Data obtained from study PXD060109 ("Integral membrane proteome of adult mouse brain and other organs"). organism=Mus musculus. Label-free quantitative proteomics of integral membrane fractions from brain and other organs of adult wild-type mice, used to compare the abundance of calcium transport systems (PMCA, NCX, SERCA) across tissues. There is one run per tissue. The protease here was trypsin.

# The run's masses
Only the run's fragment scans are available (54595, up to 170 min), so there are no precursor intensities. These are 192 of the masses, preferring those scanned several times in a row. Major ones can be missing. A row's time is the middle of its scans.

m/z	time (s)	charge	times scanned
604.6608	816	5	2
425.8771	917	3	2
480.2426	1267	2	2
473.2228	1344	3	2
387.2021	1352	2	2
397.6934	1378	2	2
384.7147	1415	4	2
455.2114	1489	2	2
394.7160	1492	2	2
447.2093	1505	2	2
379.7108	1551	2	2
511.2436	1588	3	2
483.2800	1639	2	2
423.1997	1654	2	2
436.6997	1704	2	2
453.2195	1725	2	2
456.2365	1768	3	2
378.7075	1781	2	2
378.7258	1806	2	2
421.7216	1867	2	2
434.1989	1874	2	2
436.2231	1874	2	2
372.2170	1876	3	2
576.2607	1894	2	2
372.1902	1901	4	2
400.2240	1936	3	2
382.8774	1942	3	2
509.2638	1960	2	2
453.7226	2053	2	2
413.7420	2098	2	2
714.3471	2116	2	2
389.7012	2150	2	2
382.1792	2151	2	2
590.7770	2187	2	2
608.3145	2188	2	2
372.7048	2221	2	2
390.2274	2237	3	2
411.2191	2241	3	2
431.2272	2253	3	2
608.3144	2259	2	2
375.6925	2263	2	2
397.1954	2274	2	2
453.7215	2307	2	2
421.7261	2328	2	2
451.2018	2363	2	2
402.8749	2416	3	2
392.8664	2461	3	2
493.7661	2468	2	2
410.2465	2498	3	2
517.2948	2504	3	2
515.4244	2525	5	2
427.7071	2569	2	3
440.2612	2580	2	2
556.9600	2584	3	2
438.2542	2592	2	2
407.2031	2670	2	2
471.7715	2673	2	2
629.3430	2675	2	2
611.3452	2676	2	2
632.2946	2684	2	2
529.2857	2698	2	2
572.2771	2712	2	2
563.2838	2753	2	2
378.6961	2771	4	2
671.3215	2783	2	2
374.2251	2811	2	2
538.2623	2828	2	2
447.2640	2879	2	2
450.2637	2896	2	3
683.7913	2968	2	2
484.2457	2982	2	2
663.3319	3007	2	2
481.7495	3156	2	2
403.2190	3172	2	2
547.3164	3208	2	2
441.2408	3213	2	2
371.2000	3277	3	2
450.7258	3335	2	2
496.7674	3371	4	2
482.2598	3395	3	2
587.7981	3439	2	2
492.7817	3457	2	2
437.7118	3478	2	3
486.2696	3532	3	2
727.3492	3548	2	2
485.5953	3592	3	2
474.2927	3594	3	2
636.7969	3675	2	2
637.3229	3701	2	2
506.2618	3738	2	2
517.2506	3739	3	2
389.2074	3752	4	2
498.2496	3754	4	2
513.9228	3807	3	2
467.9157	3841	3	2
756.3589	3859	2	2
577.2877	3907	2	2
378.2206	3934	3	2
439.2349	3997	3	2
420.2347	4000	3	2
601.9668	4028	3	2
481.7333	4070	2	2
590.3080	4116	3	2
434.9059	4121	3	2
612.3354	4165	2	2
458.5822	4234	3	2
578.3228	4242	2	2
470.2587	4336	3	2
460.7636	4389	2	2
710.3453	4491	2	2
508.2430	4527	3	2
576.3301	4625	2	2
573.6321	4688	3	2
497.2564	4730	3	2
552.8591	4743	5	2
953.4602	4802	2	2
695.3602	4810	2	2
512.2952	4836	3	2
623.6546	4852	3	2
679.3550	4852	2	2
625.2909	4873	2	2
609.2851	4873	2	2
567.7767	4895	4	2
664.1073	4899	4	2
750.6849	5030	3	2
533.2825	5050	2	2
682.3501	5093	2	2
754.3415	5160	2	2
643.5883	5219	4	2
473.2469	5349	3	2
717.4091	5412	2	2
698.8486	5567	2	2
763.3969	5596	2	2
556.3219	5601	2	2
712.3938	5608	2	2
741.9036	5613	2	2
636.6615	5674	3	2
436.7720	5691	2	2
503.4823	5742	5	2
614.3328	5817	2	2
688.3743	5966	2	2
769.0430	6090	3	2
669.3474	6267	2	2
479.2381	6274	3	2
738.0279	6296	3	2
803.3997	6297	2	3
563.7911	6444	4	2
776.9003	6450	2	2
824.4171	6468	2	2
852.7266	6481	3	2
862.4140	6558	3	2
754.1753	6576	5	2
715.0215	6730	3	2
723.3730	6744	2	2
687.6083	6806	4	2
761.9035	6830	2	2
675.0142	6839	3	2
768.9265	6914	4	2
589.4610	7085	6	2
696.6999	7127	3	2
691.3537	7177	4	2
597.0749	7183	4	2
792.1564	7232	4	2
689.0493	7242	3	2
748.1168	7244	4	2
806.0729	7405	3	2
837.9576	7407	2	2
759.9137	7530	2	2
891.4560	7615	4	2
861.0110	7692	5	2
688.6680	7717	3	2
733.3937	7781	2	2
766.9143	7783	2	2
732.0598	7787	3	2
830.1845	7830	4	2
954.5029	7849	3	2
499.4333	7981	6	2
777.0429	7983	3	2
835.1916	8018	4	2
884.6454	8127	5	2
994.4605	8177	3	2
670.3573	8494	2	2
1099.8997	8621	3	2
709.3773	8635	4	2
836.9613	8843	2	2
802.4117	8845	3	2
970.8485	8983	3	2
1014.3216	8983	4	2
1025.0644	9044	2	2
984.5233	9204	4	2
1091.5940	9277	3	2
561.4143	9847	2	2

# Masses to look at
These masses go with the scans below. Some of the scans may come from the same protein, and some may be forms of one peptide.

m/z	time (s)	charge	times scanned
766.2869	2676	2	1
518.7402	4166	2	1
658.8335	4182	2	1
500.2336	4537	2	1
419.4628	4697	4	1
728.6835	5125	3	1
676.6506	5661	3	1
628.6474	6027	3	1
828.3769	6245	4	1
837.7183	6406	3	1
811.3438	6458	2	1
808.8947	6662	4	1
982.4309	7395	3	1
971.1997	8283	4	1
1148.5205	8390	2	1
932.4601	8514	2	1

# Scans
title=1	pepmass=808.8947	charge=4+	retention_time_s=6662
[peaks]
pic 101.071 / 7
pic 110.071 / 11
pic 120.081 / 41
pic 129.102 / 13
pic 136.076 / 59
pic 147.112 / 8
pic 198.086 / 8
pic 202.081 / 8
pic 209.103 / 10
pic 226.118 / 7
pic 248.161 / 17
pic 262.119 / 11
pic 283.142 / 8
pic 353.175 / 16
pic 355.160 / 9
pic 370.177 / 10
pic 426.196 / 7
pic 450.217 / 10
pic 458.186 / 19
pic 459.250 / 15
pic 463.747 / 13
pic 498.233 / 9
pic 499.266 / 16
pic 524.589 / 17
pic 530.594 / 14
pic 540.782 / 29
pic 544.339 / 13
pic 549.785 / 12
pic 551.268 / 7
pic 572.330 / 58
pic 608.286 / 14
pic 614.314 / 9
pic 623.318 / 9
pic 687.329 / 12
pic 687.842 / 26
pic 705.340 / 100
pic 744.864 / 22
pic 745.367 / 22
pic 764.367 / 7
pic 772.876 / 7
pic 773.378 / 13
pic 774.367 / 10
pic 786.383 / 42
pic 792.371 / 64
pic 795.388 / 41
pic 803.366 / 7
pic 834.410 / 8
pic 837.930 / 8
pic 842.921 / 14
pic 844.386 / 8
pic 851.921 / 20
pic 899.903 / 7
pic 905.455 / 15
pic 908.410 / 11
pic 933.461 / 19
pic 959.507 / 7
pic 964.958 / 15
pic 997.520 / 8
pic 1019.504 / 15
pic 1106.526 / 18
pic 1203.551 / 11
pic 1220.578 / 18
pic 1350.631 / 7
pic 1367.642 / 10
Top candidate: HALHIPQEATFENTLYFNSNLSPGTSDTK
Confidence: 0.99
From: Macrophage mannose receptor 1 (Mrc1, Q61830)
Ion assignments: 705.34 y7, 792.37 y8, 136.08 immonium Y, 572.33 b5, 786.38 b14-H2O++, 795.39 b14++, 120.08 immonium F, 540.78 b10-H2O++, 687.84 b12++, 745.37 b13++ isotope, 744.86 b13++, 851.92 b15++, 933.46 b16++, 458.19 internal PGTSD, 1106.53 y11, 1220.58 y12, 248.16 y2, 499.27 b9++, 353.18 y7++, 1019.50 y10, 905.46 y9, 459.25 b4, 530.59 b14+++, 608.29 y6, 842.92 b15-H2O++, 129.10 y1-H2O, 544.34 a5, 463.75 b8++, 549.79 b10++, 687.33 y7-H2O, 262.12 internal FN, 110.07 immonium H, 1203.55 y12-NH3, 1367.64 y13, 450.22 y4, 774.37 y8-H2O, 209.10 b2, 623.32 b11++, 355.16 internal PQE, 614.31 b11-H2O++, 147.11 y1, 997.52 b9, 202.08 internal NS, 1350.63 y13-NH3, 226.12 internal PQ, 551.27 y5, 426.20 internal PQEA, 101.07 immonium Q

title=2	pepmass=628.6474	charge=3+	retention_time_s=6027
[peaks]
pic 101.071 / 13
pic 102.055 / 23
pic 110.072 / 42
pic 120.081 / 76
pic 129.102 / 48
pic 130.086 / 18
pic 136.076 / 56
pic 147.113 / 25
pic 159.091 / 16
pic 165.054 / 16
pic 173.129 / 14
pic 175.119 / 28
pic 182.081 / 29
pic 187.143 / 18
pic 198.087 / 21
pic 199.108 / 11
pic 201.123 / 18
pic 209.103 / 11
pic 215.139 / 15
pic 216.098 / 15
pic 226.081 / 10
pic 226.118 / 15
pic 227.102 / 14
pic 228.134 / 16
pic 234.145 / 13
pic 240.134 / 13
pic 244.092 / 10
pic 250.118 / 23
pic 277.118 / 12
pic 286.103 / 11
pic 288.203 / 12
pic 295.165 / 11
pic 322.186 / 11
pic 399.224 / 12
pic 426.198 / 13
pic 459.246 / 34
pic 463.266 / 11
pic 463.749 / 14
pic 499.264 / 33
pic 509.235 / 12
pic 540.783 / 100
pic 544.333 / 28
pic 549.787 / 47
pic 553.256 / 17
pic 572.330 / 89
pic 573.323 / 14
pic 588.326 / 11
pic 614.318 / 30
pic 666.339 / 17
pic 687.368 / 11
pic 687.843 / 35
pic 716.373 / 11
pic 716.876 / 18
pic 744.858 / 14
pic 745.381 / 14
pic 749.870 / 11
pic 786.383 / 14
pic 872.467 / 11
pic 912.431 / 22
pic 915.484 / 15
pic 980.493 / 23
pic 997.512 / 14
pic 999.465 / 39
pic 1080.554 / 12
Compared with scan 1, the neutral mass is about 1348.63 Da lighter. Recurring here: that scan's b4, b5, b8++, b9, b9++, b10++, b12++ and b13++.
Top candidate: HALHIPQEATFENTLY
Confidence: 0.99
From: Macrophage mannose receptor 1 (Mrc1, Q61830)
Ion assignments: 540.78 b10-H2O++, 572.33 b5, 120.08 immonium F, 136.08 immonium Y, 549.79 b10++, 110.07 immonium H, 687.84 b12++, 459.25 b4, 499.26 b9++, 614.32 b11-H2O++, 182.08 y1, 544.33 a5, 980.49 b9-NH3, 102.06 immonium E, 198.09 internal NT-H2O, 187.14 internal TL-CO, 216.10 internal NT, 215.14 internal TL, 226.12 internal PQ, 786.38 b14-H2O++, 997.51 b9, 463.75 b8++, 744.86 b13++, 101.07 immonium Q, 426.20 internal PQEA, 277.12 internal FE, 399.22 b7++, 1080.55 b10-H2O, 209.10 b2, 295.17 y2, 322.19 b3, 244.09 internal EN, 226.08 internal EN-H2O

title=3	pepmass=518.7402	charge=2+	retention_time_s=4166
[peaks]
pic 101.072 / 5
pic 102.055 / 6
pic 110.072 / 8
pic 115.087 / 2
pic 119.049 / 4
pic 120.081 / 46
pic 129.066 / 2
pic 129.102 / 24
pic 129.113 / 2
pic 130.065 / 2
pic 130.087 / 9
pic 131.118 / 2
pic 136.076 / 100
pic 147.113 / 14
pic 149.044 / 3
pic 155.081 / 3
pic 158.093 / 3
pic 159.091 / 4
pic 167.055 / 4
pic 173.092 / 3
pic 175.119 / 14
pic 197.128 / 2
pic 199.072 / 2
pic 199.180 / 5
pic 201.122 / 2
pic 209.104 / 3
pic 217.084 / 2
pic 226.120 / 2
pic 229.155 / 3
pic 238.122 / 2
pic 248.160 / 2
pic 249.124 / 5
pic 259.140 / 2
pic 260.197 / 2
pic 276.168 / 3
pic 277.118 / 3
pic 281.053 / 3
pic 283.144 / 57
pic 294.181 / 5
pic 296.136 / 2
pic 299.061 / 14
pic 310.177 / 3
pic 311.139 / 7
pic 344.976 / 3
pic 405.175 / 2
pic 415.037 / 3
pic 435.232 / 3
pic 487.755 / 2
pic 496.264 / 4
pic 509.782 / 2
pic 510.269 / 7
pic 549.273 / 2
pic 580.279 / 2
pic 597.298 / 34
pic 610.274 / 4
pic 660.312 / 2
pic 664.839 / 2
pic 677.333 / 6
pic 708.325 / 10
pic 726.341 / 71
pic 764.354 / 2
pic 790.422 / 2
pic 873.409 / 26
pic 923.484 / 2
Top candidate: YFESSFTR
Confidence: 0.99
From: Macrophage mannose receptor 1 (Mrc1, Q61830)
Ion assignments: 136.08 immonium Y, 726.34 y6, 283.14 a2, 120.08 immonium F, 597.30 y5, 873.41 y7, 175.12 y1, 708.33 y6-H2O, 510.27 y4, 311.14 b2, 102.06 immonium E, 249.12 internal FT, 158.09 y1-NH3, 277.12 internal FE, 276.17 y2, 259.14 y2-NH3, 129.11 immonium R, 580.28 y5-NH3, 199.07 internal ES-H2O, 217.08 internal ES

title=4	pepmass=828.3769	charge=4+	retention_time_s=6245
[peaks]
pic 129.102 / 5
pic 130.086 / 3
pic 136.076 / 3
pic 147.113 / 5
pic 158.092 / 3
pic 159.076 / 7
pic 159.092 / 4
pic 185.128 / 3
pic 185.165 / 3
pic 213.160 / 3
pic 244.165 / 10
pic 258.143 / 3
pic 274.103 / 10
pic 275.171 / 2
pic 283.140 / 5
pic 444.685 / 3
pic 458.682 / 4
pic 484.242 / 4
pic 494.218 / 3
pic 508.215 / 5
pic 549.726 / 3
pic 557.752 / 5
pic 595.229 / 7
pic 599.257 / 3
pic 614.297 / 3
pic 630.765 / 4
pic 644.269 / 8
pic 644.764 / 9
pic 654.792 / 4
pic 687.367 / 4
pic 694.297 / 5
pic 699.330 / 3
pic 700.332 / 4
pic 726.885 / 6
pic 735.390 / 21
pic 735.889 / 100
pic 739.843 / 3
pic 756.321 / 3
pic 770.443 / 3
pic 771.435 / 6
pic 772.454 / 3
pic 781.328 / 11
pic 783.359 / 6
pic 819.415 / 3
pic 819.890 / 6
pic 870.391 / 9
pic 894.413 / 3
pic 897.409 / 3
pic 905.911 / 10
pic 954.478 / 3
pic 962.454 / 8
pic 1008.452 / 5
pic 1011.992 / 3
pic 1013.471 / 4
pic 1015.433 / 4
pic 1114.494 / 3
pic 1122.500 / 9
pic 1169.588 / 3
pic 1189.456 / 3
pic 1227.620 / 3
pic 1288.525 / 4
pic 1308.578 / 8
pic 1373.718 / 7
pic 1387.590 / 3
Top candidate: TGDPSGERNDC(cam)VVLASSSGLWNNIHC(cam)SSYK
Confidence: 0.99
From: Macrophage mannose receptor 1 (Mrc1, Q61830)
Ion assignments: 781.33 y6, 274.10 b3, 905.91 y16++, 644.76 b12++, 1122.50 y9, 870.39 y15++, 962.45 y17++, 1308.58 y10, 644.27 y5, 595.23 b11++, 159.08 b2, 783.36 y13++, 147.11 y1, 694.30 b13++, 1008.45 y8, 129.10 y1-H2O, 159.09 immonium W, 654.79 y10++, 1288.53 b12, 484.24 y4, 739.84 y12++, 894.41 y7, 1387.59 b13, 1011.99 y18++, 136.08 immonium Y, 130.09 y1-NH3, 258.14 internal SGL, 1189.46 b11

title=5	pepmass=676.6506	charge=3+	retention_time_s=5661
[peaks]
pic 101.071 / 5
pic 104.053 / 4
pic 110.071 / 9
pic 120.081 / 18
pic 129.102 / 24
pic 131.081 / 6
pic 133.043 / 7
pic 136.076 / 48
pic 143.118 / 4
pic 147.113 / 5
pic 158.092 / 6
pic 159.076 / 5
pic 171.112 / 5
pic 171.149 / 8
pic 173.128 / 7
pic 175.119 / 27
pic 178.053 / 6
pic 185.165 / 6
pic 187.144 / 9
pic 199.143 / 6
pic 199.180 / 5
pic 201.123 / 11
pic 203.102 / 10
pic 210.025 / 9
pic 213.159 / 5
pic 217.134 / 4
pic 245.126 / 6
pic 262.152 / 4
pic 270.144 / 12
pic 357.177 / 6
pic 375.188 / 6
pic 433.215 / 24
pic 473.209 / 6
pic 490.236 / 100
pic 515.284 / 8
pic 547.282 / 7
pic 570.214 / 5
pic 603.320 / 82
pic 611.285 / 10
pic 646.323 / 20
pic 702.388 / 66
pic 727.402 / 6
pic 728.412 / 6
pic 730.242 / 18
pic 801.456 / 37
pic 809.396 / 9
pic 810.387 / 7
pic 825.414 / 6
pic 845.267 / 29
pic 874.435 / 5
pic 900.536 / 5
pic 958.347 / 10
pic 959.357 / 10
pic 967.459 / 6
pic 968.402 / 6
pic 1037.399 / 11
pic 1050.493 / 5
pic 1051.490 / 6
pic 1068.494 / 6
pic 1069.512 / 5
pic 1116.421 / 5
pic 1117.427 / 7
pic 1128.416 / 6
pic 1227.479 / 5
Top candidate: SSLSYEDADC(cam)VVVIGGNSR
Confidence: 0.99
From: Macrophage mannose receptor 1 (Mrc1, Q61830)
Ion assignments: 490.24 y5, 603.32 y6, 702.39 y7, 136.08 immonium Y, 801.46 y8, 175.12 y1, 433.22 y4, 270.14 b3-H2O, 201.12 internal SL, 171.15 internal VV-CO, 173.13 internal SL-CO, 133.04 immonium C(cam), 1128.42 b10, 185.17 internal VI-CO, 158.09 y1-NH3, 357.18 b4-H2O, 375.19 b4, 245.13 y2-NH3, 199.14 internal VV, 473.21 y5-NH3, 213.16 internal VI, 1227.48 b11, 171.11 internal IG, 143.12 internal IG-CO, 262.15 y2

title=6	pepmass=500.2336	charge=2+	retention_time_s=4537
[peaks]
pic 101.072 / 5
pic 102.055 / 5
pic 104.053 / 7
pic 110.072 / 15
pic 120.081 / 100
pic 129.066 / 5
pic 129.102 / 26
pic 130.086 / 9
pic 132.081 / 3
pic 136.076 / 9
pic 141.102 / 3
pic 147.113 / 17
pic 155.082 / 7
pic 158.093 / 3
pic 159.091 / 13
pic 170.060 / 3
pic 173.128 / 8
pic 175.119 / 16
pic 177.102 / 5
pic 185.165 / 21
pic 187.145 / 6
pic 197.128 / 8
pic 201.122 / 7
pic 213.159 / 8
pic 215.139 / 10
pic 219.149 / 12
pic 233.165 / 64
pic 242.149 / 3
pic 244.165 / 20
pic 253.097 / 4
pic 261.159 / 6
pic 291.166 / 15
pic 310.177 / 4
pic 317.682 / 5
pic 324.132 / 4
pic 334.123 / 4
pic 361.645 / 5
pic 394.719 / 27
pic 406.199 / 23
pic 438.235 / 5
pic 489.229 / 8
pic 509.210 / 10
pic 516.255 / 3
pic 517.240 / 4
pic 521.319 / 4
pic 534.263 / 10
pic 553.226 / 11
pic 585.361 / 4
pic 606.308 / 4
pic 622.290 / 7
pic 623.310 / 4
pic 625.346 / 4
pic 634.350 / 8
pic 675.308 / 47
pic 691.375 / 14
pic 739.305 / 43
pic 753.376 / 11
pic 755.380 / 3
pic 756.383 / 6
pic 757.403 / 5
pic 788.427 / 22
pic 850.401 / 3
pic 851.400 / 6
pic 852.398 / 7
Top candidate: FIWM(ox)DGSK
Confidence: 0.99
From: Macrophage mannose receptor 1 (Mrc1, Q61830)
Ion assignments: 120.08 immonium F, 233.17 a2, 675.31 y6-CH4SO, 739.31 y6, 129.10 y1-H2O, 147.11 y1, 291.17 y3, 159.09 immonium W, 553.23 y5, 130.09 y1-NH3, 489.23 y5-CH4SO, 852.40 y7, 104.05 immonium M, 261.16 b2, 361.65 y6-NH3++, 334.12 internal WM(ox)
Probable second peptide in the scan: LVPGPVFGSK, charge 2, m/z 500.79; its peaks: 213.16 b2, 438.24 y4, 634.35 y6, 691.38 y7, 788.43 y8

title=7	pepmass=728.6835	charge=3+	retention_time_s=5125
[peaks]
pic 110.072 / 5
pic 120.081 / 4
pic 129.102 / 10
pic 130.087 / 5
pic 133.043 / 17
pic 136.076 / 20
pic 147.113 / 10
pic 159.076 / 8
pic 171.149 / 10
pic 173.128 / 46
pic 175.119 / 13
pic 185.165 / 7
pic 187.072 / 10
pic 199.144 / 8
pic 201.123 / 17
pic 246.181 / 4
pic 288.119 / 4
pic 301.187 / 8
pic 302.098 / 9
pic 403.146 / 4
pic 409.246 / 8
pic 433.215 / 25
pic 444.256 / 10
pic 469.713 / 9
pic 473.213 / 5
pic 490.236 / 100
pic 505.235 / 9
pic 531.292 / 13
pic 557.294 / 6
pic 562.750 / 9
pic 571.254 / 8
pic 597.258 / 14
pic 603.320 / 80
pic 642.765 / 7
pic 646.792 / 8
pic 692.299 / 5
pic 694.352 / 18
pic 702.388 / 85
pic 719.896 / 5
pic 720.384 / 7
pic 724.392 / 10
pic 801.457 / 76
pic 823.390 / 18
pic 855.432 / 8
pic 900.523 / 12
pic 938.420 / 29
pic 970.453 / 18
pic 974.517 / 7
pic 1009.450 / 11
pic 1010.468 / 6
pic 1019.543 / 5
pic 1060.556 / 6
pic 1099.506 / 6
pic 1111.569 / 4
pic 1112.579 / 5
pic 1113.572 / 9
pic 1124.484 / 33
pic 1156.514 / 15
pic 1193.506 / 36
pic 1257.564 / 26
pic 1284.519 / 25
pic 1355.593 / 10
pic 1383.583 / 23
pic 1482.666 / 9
Against scan 5, this peptide measures about 156.10 Da heavier. Recurring here: scan 5's y1, y4, y5, y6, y7 and y8. Moved by the same mass: scan 5's b4 to 531.29 (b5 here), b10 to 1284.52 (b11 here), b11 to 1383.58 (b12 here).
Top candidate: RSSLSYEDADC(cam)VVVIGGNSR
Confidence: 0.99
From: Macrophage mannose receptor 1 (Mrc1, Q61830)
Ion assignments: 490.24 y5, 702.39 y7, 603.32 y6, 801.46 y8, 1124.48 b10, 938.42 b8, 1284.52 b11, 433.22 y4, 1383.58 b12, 136.08 immonium Y, 823.39 b7, 694.35 b6, 133.04 immonium C(cam), 175.12 y1, 531.29 b5, 900.52 y9, 1009.45 b9, 171.15 internal VV-CO, 444.26 b4, 1355.59 a12, 187.07 internal DA, 505.24 b9++, 562.75 b10++, 469.71 b8++, 302.10 internal DAD, 159.08 internal DA-CO, 199.14 internal VV, 642.77 b11++, 1060.56 y10, 473.21 y5-NH3, 692.30 b12++
Probable second peptide in the scan: SITGEDMSDIYVK, charge 2, m/z 729.34; its peaks: 147.11 y1, 201.12 b2, 246.18 y2, 409.25 y3, 724.39 y6, 855.43 y7, 970.45 y8, 1156.51 y10, 1257.56 y11

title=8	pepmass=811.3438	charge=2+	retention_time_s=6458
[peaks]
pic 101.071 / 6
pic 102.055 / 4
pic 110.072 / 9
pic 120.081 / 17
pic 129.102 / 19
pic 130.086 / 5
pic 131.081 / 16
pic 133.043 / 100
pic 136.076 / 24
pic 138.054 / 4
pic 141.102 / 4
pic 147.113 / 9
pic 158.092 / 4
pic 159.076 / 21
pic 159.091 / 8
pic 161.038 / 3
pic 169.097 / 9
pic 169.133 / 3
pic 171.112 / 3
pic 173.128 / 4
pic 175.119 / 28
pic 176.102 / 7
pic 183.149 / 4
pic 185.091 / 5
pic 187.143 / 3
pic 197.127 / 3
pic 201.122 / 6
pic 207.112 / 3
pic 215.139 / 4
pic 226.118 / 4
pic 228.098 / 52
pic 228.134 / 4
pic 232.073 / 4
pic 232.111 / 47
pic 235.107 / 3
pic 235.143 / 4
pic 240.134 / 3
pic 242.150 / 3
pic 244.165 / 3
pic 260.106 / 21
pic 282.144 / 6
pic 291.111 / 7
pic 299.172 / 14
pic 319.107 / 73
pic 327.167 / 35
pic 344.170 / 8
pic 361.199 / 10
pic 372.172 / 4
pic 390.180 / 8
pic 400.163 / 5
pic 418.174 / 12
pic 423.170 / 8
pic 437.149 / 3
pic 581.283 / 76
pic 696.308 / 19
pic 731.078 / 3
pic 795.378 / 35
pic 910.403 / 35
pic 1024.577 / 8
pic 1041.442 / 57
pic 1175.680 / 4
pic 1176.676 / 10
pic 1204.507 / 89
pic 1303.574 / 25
Top candidate: SAC(cam)VYMDVDGYWR
Confidence: 0.99
From: Macrophage mannose receptor 1 (Mrc1, Q61830)
Ion assignments: 133.04 immonium C(cam), 1204.51 y9, 581.28 y4, 319.11 b3, 1041.44 y8, 232.11 internal C(cam)V-CO, 795.38 y6, 910.40 y7, 175.12 y1, 1303.57 y10, 136.08 immonium Y, 260.11 internal C(cam)V, 159.08 b2, 696.31 y5, 131.08 a2, 418.17 b4, 361.20 y2, 390.18 a4, 423.17 internal C(cam)VY, 159.09 immonium W, 344.17 y2-NH3, 291.11 a3, 400.16 b4-H2O, 232.07 internal AC(cam), 158.09 y1-NH3

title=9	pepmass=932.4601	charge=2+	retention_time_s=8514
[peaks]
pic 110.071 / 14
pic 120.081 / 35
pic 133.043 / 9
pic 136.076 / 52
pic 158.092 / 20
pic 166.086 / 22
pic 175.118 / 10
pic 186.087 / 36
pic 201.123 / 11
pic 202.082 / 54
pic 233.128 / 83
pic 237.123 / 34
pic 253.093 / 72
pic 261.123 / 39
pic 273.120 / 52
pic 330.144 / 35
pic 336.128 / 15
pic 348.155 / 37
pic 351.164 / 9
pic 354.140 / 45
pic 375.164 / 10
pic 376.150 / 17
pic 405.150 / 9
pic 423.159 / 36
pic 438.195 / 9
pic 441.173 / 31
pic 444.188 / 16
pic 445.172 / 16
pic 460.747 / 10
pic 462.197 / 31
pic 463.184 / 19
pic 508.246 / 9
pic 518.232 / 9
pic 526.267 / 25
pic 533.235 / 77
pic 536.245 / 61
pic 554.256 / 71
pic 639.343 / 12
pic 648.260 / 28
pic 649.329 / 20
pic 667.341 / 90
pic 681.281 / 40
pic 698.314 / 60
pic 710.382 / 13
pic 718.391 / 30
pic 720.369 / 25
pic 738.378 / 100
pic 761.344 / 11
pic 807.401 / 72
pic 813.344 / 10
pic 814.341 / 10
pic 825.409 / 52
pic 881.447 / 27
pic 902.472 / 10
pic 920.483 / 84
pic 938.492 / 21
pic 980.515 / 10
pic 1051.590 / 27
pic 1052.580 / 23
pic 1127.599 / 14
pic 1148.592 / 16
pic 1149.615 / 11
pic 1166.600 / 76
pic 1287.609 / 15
Top candidate: DHTSLLASILDPYSNAF
Confidence: 0.99
From: Macrophage mannose receptor 1 (Mrc1, Q61830)
Ion assignments: 738.38 b7, 667.34 b6, 920.48 b9-H2O, 233.13 internal PY-CO, 533.24 internal PYSNA, 1166.60 b11, 253.09 b2, 807.40 b8-H2O, 554.26 b5, 536.25 b5-H2O, 698.31 y6, 202.08 internal SN, 136.08 immonium Y, 825.41 b8, 273.12 internal SNA, 354.14 b3, 681.28 y6-NH3, 261.12 internal PY, 348.16 internal PYS, 186.09 internal NA, 423.16 b4-H2O, 120.08 immonium F, 330.14 internal PYS-H2O, 237.12 y2, 462.20 internal PYSN, 441.17 b4, 1051.59 b10, 720.37 b7-H2O, 166.09 y1, 938.49 b9, 158.09 internal NA-CO, 649.33 b6-H2O, 463.18 internal DPYS, 376.15 internal DPY, 1148.59 b11-H2O, 336.13 b3-H2O, 110.07 immonium H, 710.38 a7, 639.34 a6, 201.12 internal SL, 460.75 b9-H2O++, 814.34 y7 isotope, 813.34 y7, 351.16 y3, 438.20 y4

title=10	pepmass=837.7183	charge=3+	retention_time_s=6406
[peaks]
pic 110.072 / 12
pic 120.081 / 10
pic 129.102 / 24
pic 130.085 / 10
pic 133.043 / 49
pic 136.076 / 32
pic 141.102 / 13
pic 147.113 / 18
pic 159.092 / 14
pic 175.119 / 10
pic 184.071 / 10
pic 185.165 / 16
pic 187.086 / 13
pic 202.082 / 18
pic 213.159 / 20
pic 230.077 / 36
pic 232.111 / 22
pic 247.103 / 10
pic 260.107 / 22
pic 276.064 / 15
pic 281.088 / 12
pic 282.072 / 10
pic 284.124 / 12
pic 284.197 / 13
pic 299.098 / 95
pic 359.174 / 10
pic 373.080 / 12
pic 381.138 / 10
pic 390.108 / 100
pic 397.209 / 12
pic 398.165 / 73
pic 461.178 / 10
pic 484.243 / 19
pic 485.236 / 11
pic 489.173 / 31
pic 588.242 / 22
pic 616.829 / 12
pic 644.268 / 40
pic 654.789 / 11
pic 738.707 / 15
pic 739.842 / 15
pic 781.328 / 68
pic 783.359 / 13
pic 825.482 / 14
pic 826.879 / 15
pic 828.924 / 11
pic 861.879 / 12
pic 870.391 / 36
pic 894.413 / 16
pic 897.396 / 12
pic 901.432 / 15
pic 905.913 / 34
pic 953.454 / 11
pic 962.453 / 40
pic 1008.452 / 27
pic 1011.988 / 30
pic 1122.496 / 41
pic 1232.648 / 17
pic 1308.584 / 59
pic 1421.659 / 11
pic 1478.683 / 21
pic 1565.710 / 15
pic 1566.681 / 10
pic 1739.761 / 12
Compared with scan 4, this peptide measures about 799.35 Da lighter. The peaks in common include scan 4's y10, y10++, y12++, y13++, y15++, y16++, y17++ and y18++. Shifted by that mass: that scan's b11 to 390.11 (b3 here), b12 to 489.17 (b4 here), b13 to 588.24 (b5 here).
Top candidate: NDC(cam)VVLASSSGLWNNIHC(cam)SSYK
Confidence: 0.99
From: Macrophage mannose receptor 1 (Mrc1, Q61830)
Ion assignments: 390.11 b3, 781.33 y6, 1308.58 y10, 133.04 immonium C(cam), 1122.50 y9, 644.27 y5, 962.45 y17++, 230.08 b2, 870.39 y15++, 905.91 y16++, 136.08 immonium Y, 489.17 b4, 1011.99 y18++, 1008.45 y8, 129.10 y1-H2O, 588.24 b5, 232.11 internal C(cam)V-CO, 260.11 internal C(cam)V, 1478.68 y12, 213.16 internal VL, 484.24 y4, 147.11 y1, 202.08 a2, 185.17 internal VL-CO, 894.41 y7, 1565.71 y13, 276.06 internal DC(cam), 826.88 y14++, 739.84 y12++, 159.09 immonium W, 284.20 internal VLA, 783.36 y13++, 1739.76 y15, 110.07 immonium H, 373.08 b3-NH3, 861.88 y15-NH3++, 397.21 y3, 897.40 y16-NH3++, 953.45 y17-H2O++, 1421.66 y11, 654.79 y10++, 359.17 internal C(cam)VV, 130.09 y1-NH3, 461.18 a4

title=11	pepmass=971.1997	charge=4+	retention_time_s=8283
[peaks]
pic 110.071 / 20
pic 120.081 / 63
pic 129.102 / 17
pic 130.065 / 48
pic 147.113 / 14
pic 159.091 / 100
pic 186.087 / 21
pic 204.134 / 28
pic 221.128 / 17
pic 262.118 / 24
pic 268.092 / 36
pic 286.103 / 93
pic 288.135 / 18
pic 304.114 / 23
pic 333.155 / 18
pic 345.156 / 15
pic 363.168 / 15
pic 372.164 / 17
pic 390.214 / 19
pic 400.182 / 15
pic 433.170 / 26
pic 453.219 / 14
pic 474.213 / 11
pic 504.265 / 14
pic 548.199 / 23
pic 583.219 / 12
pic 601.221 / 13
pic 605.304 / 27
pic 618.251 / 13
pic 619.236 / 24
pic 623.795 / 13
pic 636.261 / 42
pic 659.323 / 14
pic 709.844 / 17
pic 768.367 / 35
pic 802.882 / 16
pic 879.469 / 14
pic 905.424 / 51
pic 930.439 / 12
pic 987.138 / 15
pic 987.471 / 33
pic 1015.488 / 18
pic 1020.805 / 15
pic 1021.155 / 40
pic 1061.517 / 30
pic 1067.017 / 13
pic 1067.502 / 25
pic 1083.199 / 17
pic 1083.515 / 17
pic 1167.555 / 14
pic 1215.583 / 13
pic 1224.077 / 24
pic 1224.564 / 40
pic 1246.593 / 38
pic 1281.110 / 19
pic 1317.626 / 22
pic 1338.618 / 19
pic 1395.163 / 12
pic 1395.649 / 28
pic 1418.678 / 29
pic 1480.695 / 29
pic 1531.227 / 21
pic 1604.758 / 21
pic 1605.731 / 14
Top candidate: DSTFNAWTGLNDINAEHMFLWTAGQGVHYTNWGK
Confidence: 0.99
From: Macrophage mannose receptor 1 (Mrc1, Q61830)
Ion assignments: 159.09 immonium W, 286.10 b3-H2O, 120.08 immonium F, 905.42 y7, 636.26 b6, 1246.59 y11, 768.37 y6, 987.47 y8-NH3, 1061.52 y9, 1418.68 y13, 204.13 y2, 605.30 y5, 433.17 b4-H2O, 262.12 internal FN, 619.24 b6-NH3, 1224.08 y21++, 548.20 b5-NH3, 304.11 b3, 1317.63 y12, 186.09 internal NA, 1604.76 y14, 110.07 immonium H, 390.21 y3, 288.14 internal WT, 333.16 internal FNA, 372.16 internal NAW, 129.10 y1-H2O, 709.84 y13++, 802.88 y14++, 400.18 internal GLND, 987.14 y26+++, 363.17 internal TFN, 345.16 internal WTG, 453.22 y7++, 659.32 y12++, 147.11 y1, 618.25 b6-H2O, 1067.02 y18++, 623.80 y11++, 1395.16 y24++, 930.44 y24+++

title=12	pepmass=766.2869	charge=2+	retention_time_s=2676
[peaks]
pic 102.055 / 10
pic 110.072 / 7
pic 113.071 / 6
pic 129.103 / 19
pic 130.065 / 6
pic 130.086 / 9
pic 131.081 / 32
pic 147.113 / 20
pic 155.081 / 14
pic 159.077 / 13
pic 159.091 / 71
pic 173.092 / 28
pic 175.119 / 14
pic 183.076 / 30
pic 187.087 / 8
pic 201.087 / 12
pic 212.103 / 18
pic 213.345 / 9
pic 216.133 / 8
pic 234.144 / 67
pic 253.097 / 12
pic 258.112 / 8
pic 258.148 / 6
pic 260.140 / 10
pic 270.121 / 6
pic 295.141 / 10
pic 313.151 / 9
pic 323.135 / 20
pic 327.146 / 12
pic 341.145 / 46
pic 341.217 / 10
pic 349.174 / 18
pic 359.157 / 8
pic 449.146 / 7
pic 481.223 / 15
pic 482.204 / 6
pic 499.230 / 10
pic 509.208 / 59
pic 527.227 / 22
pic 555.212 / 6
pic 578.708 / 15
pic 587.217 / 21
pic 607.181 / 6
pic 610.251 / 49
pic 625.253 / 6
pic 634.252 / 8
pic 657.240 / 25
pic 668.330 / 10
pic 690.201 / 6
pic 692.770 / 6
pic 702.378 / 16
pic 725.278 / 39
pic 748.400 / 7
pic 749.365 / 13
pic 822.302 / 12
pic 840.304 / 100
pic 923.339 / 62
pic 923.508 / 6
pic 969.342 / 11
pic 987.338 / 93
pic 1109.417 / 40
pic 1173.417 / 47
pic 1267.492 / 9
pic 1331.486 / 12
Top candidate: EAGTWM(ox)DDTC(cam)DSK
Confidence: 0.99
From: Macrophage mannose receptor 1 (Mrc1, Q61830)
Ion assignments: 840.30 y7, 987.34 y8, 159.09 immonium W, 234.14 y2, 923.34 y8-CH4SO, 509.21 y4, 610.25 y5, 1173.42 y9, 341.15 b4-H2O, 1109.42 y9-CH4SO, 725.28 y6, 131.08 internal GT-CO, 183.08 b2-H2O, 173.09 a2, 657.24 y11-H2O++, 527.23 b5-H2O, 587.22 y9++, 147.11 y1, 129.10 y1-H2O, 349.17 y3, 578.71 y9-NH3++, 159.08 internal GT, 1331.49 y11, 822.30 y7-H2O, 201.09 b2, 969.34 y8-H2O, 102.06 a1, 130.09 y1-NH3, 1267.49 y11-CH4SO, 258.11 b3, 359.16 b4, 216.13 y2-H2O, 449.15 internal WM(ox)D, 555.21 y9-CH4SO++, 692.77 y12-H2O++

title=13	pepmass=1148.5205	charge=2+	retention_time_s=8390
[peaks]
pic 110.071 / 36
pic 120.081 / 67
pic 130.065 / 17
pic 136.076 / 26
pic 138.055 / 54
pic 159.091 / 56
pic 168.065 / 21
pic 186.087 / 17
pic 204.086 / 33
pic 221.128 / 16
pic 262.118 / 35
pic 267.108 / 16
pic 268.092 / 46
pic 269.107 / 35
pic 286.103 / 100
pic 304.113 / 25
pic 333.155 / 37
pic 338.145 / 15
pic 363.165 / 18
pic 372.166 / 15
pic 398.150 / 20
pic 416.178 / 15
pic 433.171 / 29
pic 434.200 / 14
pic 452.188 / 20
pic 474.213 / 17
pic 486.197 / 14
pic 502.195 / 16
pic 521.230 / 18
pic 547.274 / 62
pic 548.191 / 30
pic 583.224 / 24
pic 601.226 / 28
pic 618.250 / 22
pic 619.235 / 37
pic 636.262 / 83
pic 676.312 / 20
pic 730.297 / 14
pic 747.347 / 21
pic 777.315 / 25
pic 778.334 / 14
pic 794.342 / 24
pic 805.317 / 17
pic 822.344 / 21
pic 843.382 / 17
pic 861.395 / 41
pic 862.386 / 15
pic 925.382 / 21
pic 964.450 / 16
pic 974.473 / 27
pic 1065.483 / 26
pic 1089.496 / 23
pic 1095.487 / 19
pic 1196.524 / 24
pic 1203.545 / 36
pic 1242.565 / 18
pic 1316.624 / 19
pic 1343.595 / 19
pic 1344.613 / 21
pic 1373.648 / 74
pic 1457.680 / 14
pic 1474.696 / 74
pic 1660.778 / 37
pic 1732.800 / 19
Top candidate: DSTFNAWTGLNDINAEHMFL
Confidence: 0.99
From: Macrophage mannose receptor 1 (Mrc1, Q61830)
Ion assignments: 286.10 b3-H2O, 636.26 b6, 1373.65 y12, 1474.70 y13, 120.08 immonium F, 547.27 y4, 159.09 immonium W, 861.40 y7, 1660.78 y14, 619.24 b6-NH3, 333.16 internal FNA, 110.07 immonium H, 1203.55 y10, 269.11 internal HM, 262.12 internal FN, 548.19 b5-NH3, 433.17 b4-H2O, 974.47 y8, 304.11 b3, 794.34 a7, 1089.50 y9, 618.25 b6-H2O, 747.35 y6, 822.34 b7, 398.15 internal EHM, 676.31 y5, 452.19 internal NAEH, 1316.62 y11, 363.17 internal TFN, 843.38 y7-H2O, 805.32 b7-NH3, 186.09 internal NA, 267.11 internal EH, 338.15 internal AEH, 416.18 internal HMF, 372.17 internal NAW, 434.20 internal TFNA, 1457.68 y13-NH3

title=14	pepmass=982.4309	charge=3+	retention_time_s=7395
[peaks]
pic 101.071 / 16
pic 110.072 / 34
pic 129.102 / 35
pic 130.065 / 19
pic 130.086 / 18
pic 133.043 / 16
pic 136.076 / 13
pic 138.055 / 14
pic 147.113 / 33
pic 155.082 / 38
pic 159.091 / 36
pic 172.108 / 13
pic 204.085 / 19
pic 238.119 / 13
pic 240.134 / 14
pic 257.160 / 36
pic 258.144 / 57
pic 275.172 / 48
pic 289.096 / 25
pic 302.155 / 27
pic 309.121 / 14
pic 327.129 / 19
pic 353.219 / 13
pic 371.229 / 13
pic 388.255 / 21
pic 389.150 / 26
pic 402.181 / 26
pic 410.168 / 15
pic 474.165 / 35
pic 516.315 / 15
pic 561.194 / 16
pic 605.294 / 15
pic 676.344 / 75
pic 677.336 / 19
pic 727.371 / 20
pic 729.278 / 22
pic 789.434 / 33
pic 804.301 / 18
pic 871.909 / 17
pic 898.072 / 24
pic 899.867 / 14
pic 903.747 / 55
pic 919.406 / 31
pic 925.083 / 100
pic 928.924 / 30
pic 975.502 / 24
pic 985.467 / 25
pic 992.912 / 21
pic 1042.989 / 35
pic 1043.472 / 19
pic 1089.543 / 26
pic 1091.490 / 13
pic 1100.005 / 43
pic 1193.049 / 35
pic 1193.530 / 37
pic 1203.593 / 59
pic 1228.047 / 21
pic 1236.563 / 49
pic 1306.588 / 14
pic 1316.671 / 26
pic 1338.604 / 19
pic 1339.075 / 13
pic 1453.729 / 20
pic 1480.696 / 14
Top candidate: GDPGM(ox)SWNDINC(cam)EHLNNWIC(cam)QIQK
Confidence: 0.99
From: Macrophage mannose receptor 1 (Mrc1, Q61830)
Ion assignments: 925.08 y22+++, 676.34 y5, 1203.59 y9, 258.14 y2-NH3, 1236.56 y19++, 275.17 y2, 1100.01 y17++, 155.08 internal PG, 257.16 y2-H2O, 159.09 immonium W, 1042.99 y16++, 129.10 y1-H2O, 1193.05 y18++, 474.17 b5, 110.07 immonium H, 789.43 y6, 147.11 y1, 928.92 y14++, 402.18 internal IC(cam)Q, 1089.54 y8, 1316.67 y10, 389.15 internal PGM(ox)S, 289.10 internal C(cam)Q, 985.47 y15++, 975.50 y7, 729.28 b7-H2O, 388.26 y3, 1228.05 y19-NH3++, 1453.73 y11, 727.37 y11++, 327.13 b4, 1338.60 y21++, 130.09 y1-NH3, 871.91 y13++, 133.04 immonium C(cam), 101.07 immonium Q, 561.19 b6, 410.17 b5-CH4SO, 516.32 y4, 1306.59 y21-CH4SO++, 309.12 b4-H2O, 1091.49 y17-NH3++, 371.23 y3-NH3

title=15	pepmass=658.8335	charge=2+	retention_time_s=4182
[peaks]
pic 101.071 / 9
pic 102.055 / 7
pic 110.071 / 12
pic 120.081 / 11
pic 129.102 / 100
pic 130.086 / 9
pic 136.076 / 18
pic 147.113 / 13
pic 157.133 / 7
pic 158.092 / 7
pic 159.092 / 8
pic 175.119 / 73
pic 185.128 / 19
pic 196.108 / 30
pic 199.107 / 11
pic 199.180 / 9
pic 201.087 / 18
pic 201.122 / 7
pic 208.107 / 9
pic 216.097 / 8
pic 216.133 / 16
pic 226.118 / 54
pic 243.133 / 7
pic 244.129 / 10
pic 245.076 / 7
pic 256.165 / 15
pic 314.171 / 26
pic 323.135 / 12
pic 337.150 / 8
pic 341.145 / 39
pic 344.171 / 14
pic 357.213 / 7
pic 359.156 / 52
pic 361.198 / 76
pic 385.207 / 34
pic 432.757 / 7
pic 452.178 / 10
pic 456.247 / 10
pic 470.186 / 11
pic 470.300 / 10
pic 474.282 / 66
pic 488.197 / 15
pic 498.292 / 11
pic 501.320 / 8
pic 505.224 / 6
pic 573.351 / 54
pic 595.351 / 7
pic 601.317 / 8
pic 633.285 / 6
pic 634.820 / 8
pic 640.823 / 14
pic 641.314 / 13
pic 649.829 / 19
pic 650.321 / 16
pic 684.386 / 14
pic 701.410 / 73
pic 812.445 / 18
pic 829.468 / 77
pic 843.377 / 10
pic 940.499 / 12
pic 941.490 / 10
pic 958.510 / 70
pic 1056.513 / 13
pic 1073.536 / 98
Top candidate: (fo)-SKDEQQVIWR
Confidence: 0.90
From: Macrophage mannose receptor 1 (Mrc1, Q61830)
Ion assignments: 1073.54 y8, 829.47 y6, 361.20 y2, 175.12 y1, 701.41 y5, 958.51 y7, 474.28 y3, 226.12 b2-H2O, 573.35 y4, 359.16 b3, 341.15 b3-H2O, 649.83 precursor-H2O++, 812.45 y6-NH3, 650.32 precursor-NH3++, 216.13 a2, 488.20 b4, 344.17 y2-NH3, 684.39 y5-NH3, 1056.51 y8-NH3, 940.50 y7-H2O, 470.19 b4-H2O, 244.13 b2, 941.49 y7-NH3, 843.38 b7, 101.07 immonium Q, 159.09 immonium W, 601.32 y9++, 102.06 immonium E, 245.08 internal DE, 158.09 y1-NH3

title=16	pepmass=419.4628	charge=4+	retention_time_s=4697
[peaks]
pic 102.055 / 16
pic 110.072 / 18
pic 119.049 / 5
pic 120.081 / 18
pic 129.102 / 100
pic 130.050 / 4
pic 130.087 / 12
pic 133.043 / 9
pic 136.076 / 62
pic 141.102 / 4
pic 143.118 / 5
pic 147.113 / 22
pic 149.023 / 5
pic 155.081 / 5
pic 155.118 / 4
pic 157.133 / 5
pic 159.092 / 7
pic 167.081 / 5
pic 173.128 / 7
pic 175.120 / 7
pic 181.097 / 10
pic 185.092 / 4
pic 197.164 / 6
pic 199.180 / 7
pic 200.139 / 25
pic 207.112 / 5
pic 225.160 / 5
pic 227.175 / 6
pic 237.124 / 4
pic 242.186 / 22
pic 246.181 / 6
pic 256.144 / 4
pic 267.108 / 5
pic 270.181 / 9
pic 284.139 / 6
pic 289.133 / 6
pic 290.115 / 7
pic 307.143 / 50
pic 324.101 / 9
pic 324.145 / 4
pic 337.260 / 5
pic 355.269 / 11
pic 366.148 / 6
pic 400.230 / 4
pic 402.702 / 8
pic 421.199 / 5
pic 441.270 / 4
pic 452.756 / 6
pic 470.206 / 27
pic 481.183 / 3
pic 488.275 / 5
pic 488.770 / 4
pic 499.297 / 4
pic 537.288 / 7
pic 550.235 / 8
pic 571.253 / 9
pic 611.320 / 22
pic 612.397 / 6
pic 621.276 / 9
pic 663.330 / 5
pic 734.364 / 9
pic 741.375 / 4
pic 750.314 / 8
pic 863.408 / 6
Top candidate: LKLPWHEAETYC(cam)K
Confidence: 0.99
From: Macrophage mannose receptor 1 (Mrc1, Q61830)
Ion assignments: 129.10 y1-H2O, 136.08 immonium Y, 307.14 y2, 470.21 y3, 147.11 y1, 242.19 b2, 110.07 immonium H, 102.06 immonium E, 130.09 y1-NH3, 355.27 b3, 571.25 y4, 133.04 immonium C(cam), 621.28 internal PWHEA, 290.12 y2-NH3, 159.09 immonium W, 289.13 y2-H2O, 452.76 b7++, 337.26 b3-H2O, 421.20 internal PWH, 225.16 b2-NH3, 488.28 b8++

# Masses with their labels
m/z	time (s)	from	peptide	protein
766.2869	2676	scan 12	EAGTWM(ox)DDTC(cam)DSK	Mrc1
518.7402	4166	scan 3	YFESSFTR	Mrc1
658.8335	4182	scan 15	(fo)-SKDEQQVIWR	Mrc1
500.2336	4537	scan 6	FIWM(ox)DGSK	Mrc1
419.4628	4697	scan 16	LKLPWHEAETYC(cam)K	Mrc1
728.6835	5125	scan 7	RSSLSYEDADC(cam)VVVIGGNSR	Mrc1
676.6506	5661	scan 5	SSLSYEDADC(cam)VVVIGGNSR	Mrc1
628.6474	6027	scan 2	HALHIPQEATFENTLY	Mrc1
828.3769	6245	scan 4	TGDPSGERNDC(cam)VVLASSSGLWNNIHC(cam)SSYK	Mrc1
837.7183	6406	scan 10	NDC(cam)VVLASSSGLWNNIHC(cam)SSYK	Mrc1
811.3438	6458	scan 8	SAC(cam)VYMDVDGYWR	Mrc1
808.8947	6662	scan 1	HALHIPQEATFENTLYFNSNLSPGTSDTK	Mrc1
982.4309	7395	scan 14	GDPGM(ox)SWNDINC(cam)EHLNNWIC(cam)QIQK	Mrc1
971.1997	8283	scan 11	DSTFNAWTGLNDINAEHMFLWTAGQGVHYTNWGK	Mrc1
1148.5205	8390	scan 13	DSTFNAWTGLNDINAEHMFL	Mrc1
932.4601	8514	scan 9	DHTSLLASILDPYSNAF	Mrc1

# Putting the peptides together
- Scans 1, 2, 3, 4, 5, 6, 7, 8, 9, 10, 11, 12, 13, 14, 15 and 16: 16 peptides of Macrophage mannose receptor 1 (Mrc1, Q61830). These scans cover residues 692-701, 758-781, 872-879, 1001-1034, 1041-1073, 1111-1140, 1187-1199, 1246-1253, 1321-1350 and 1414-1442 of its 1456 residues.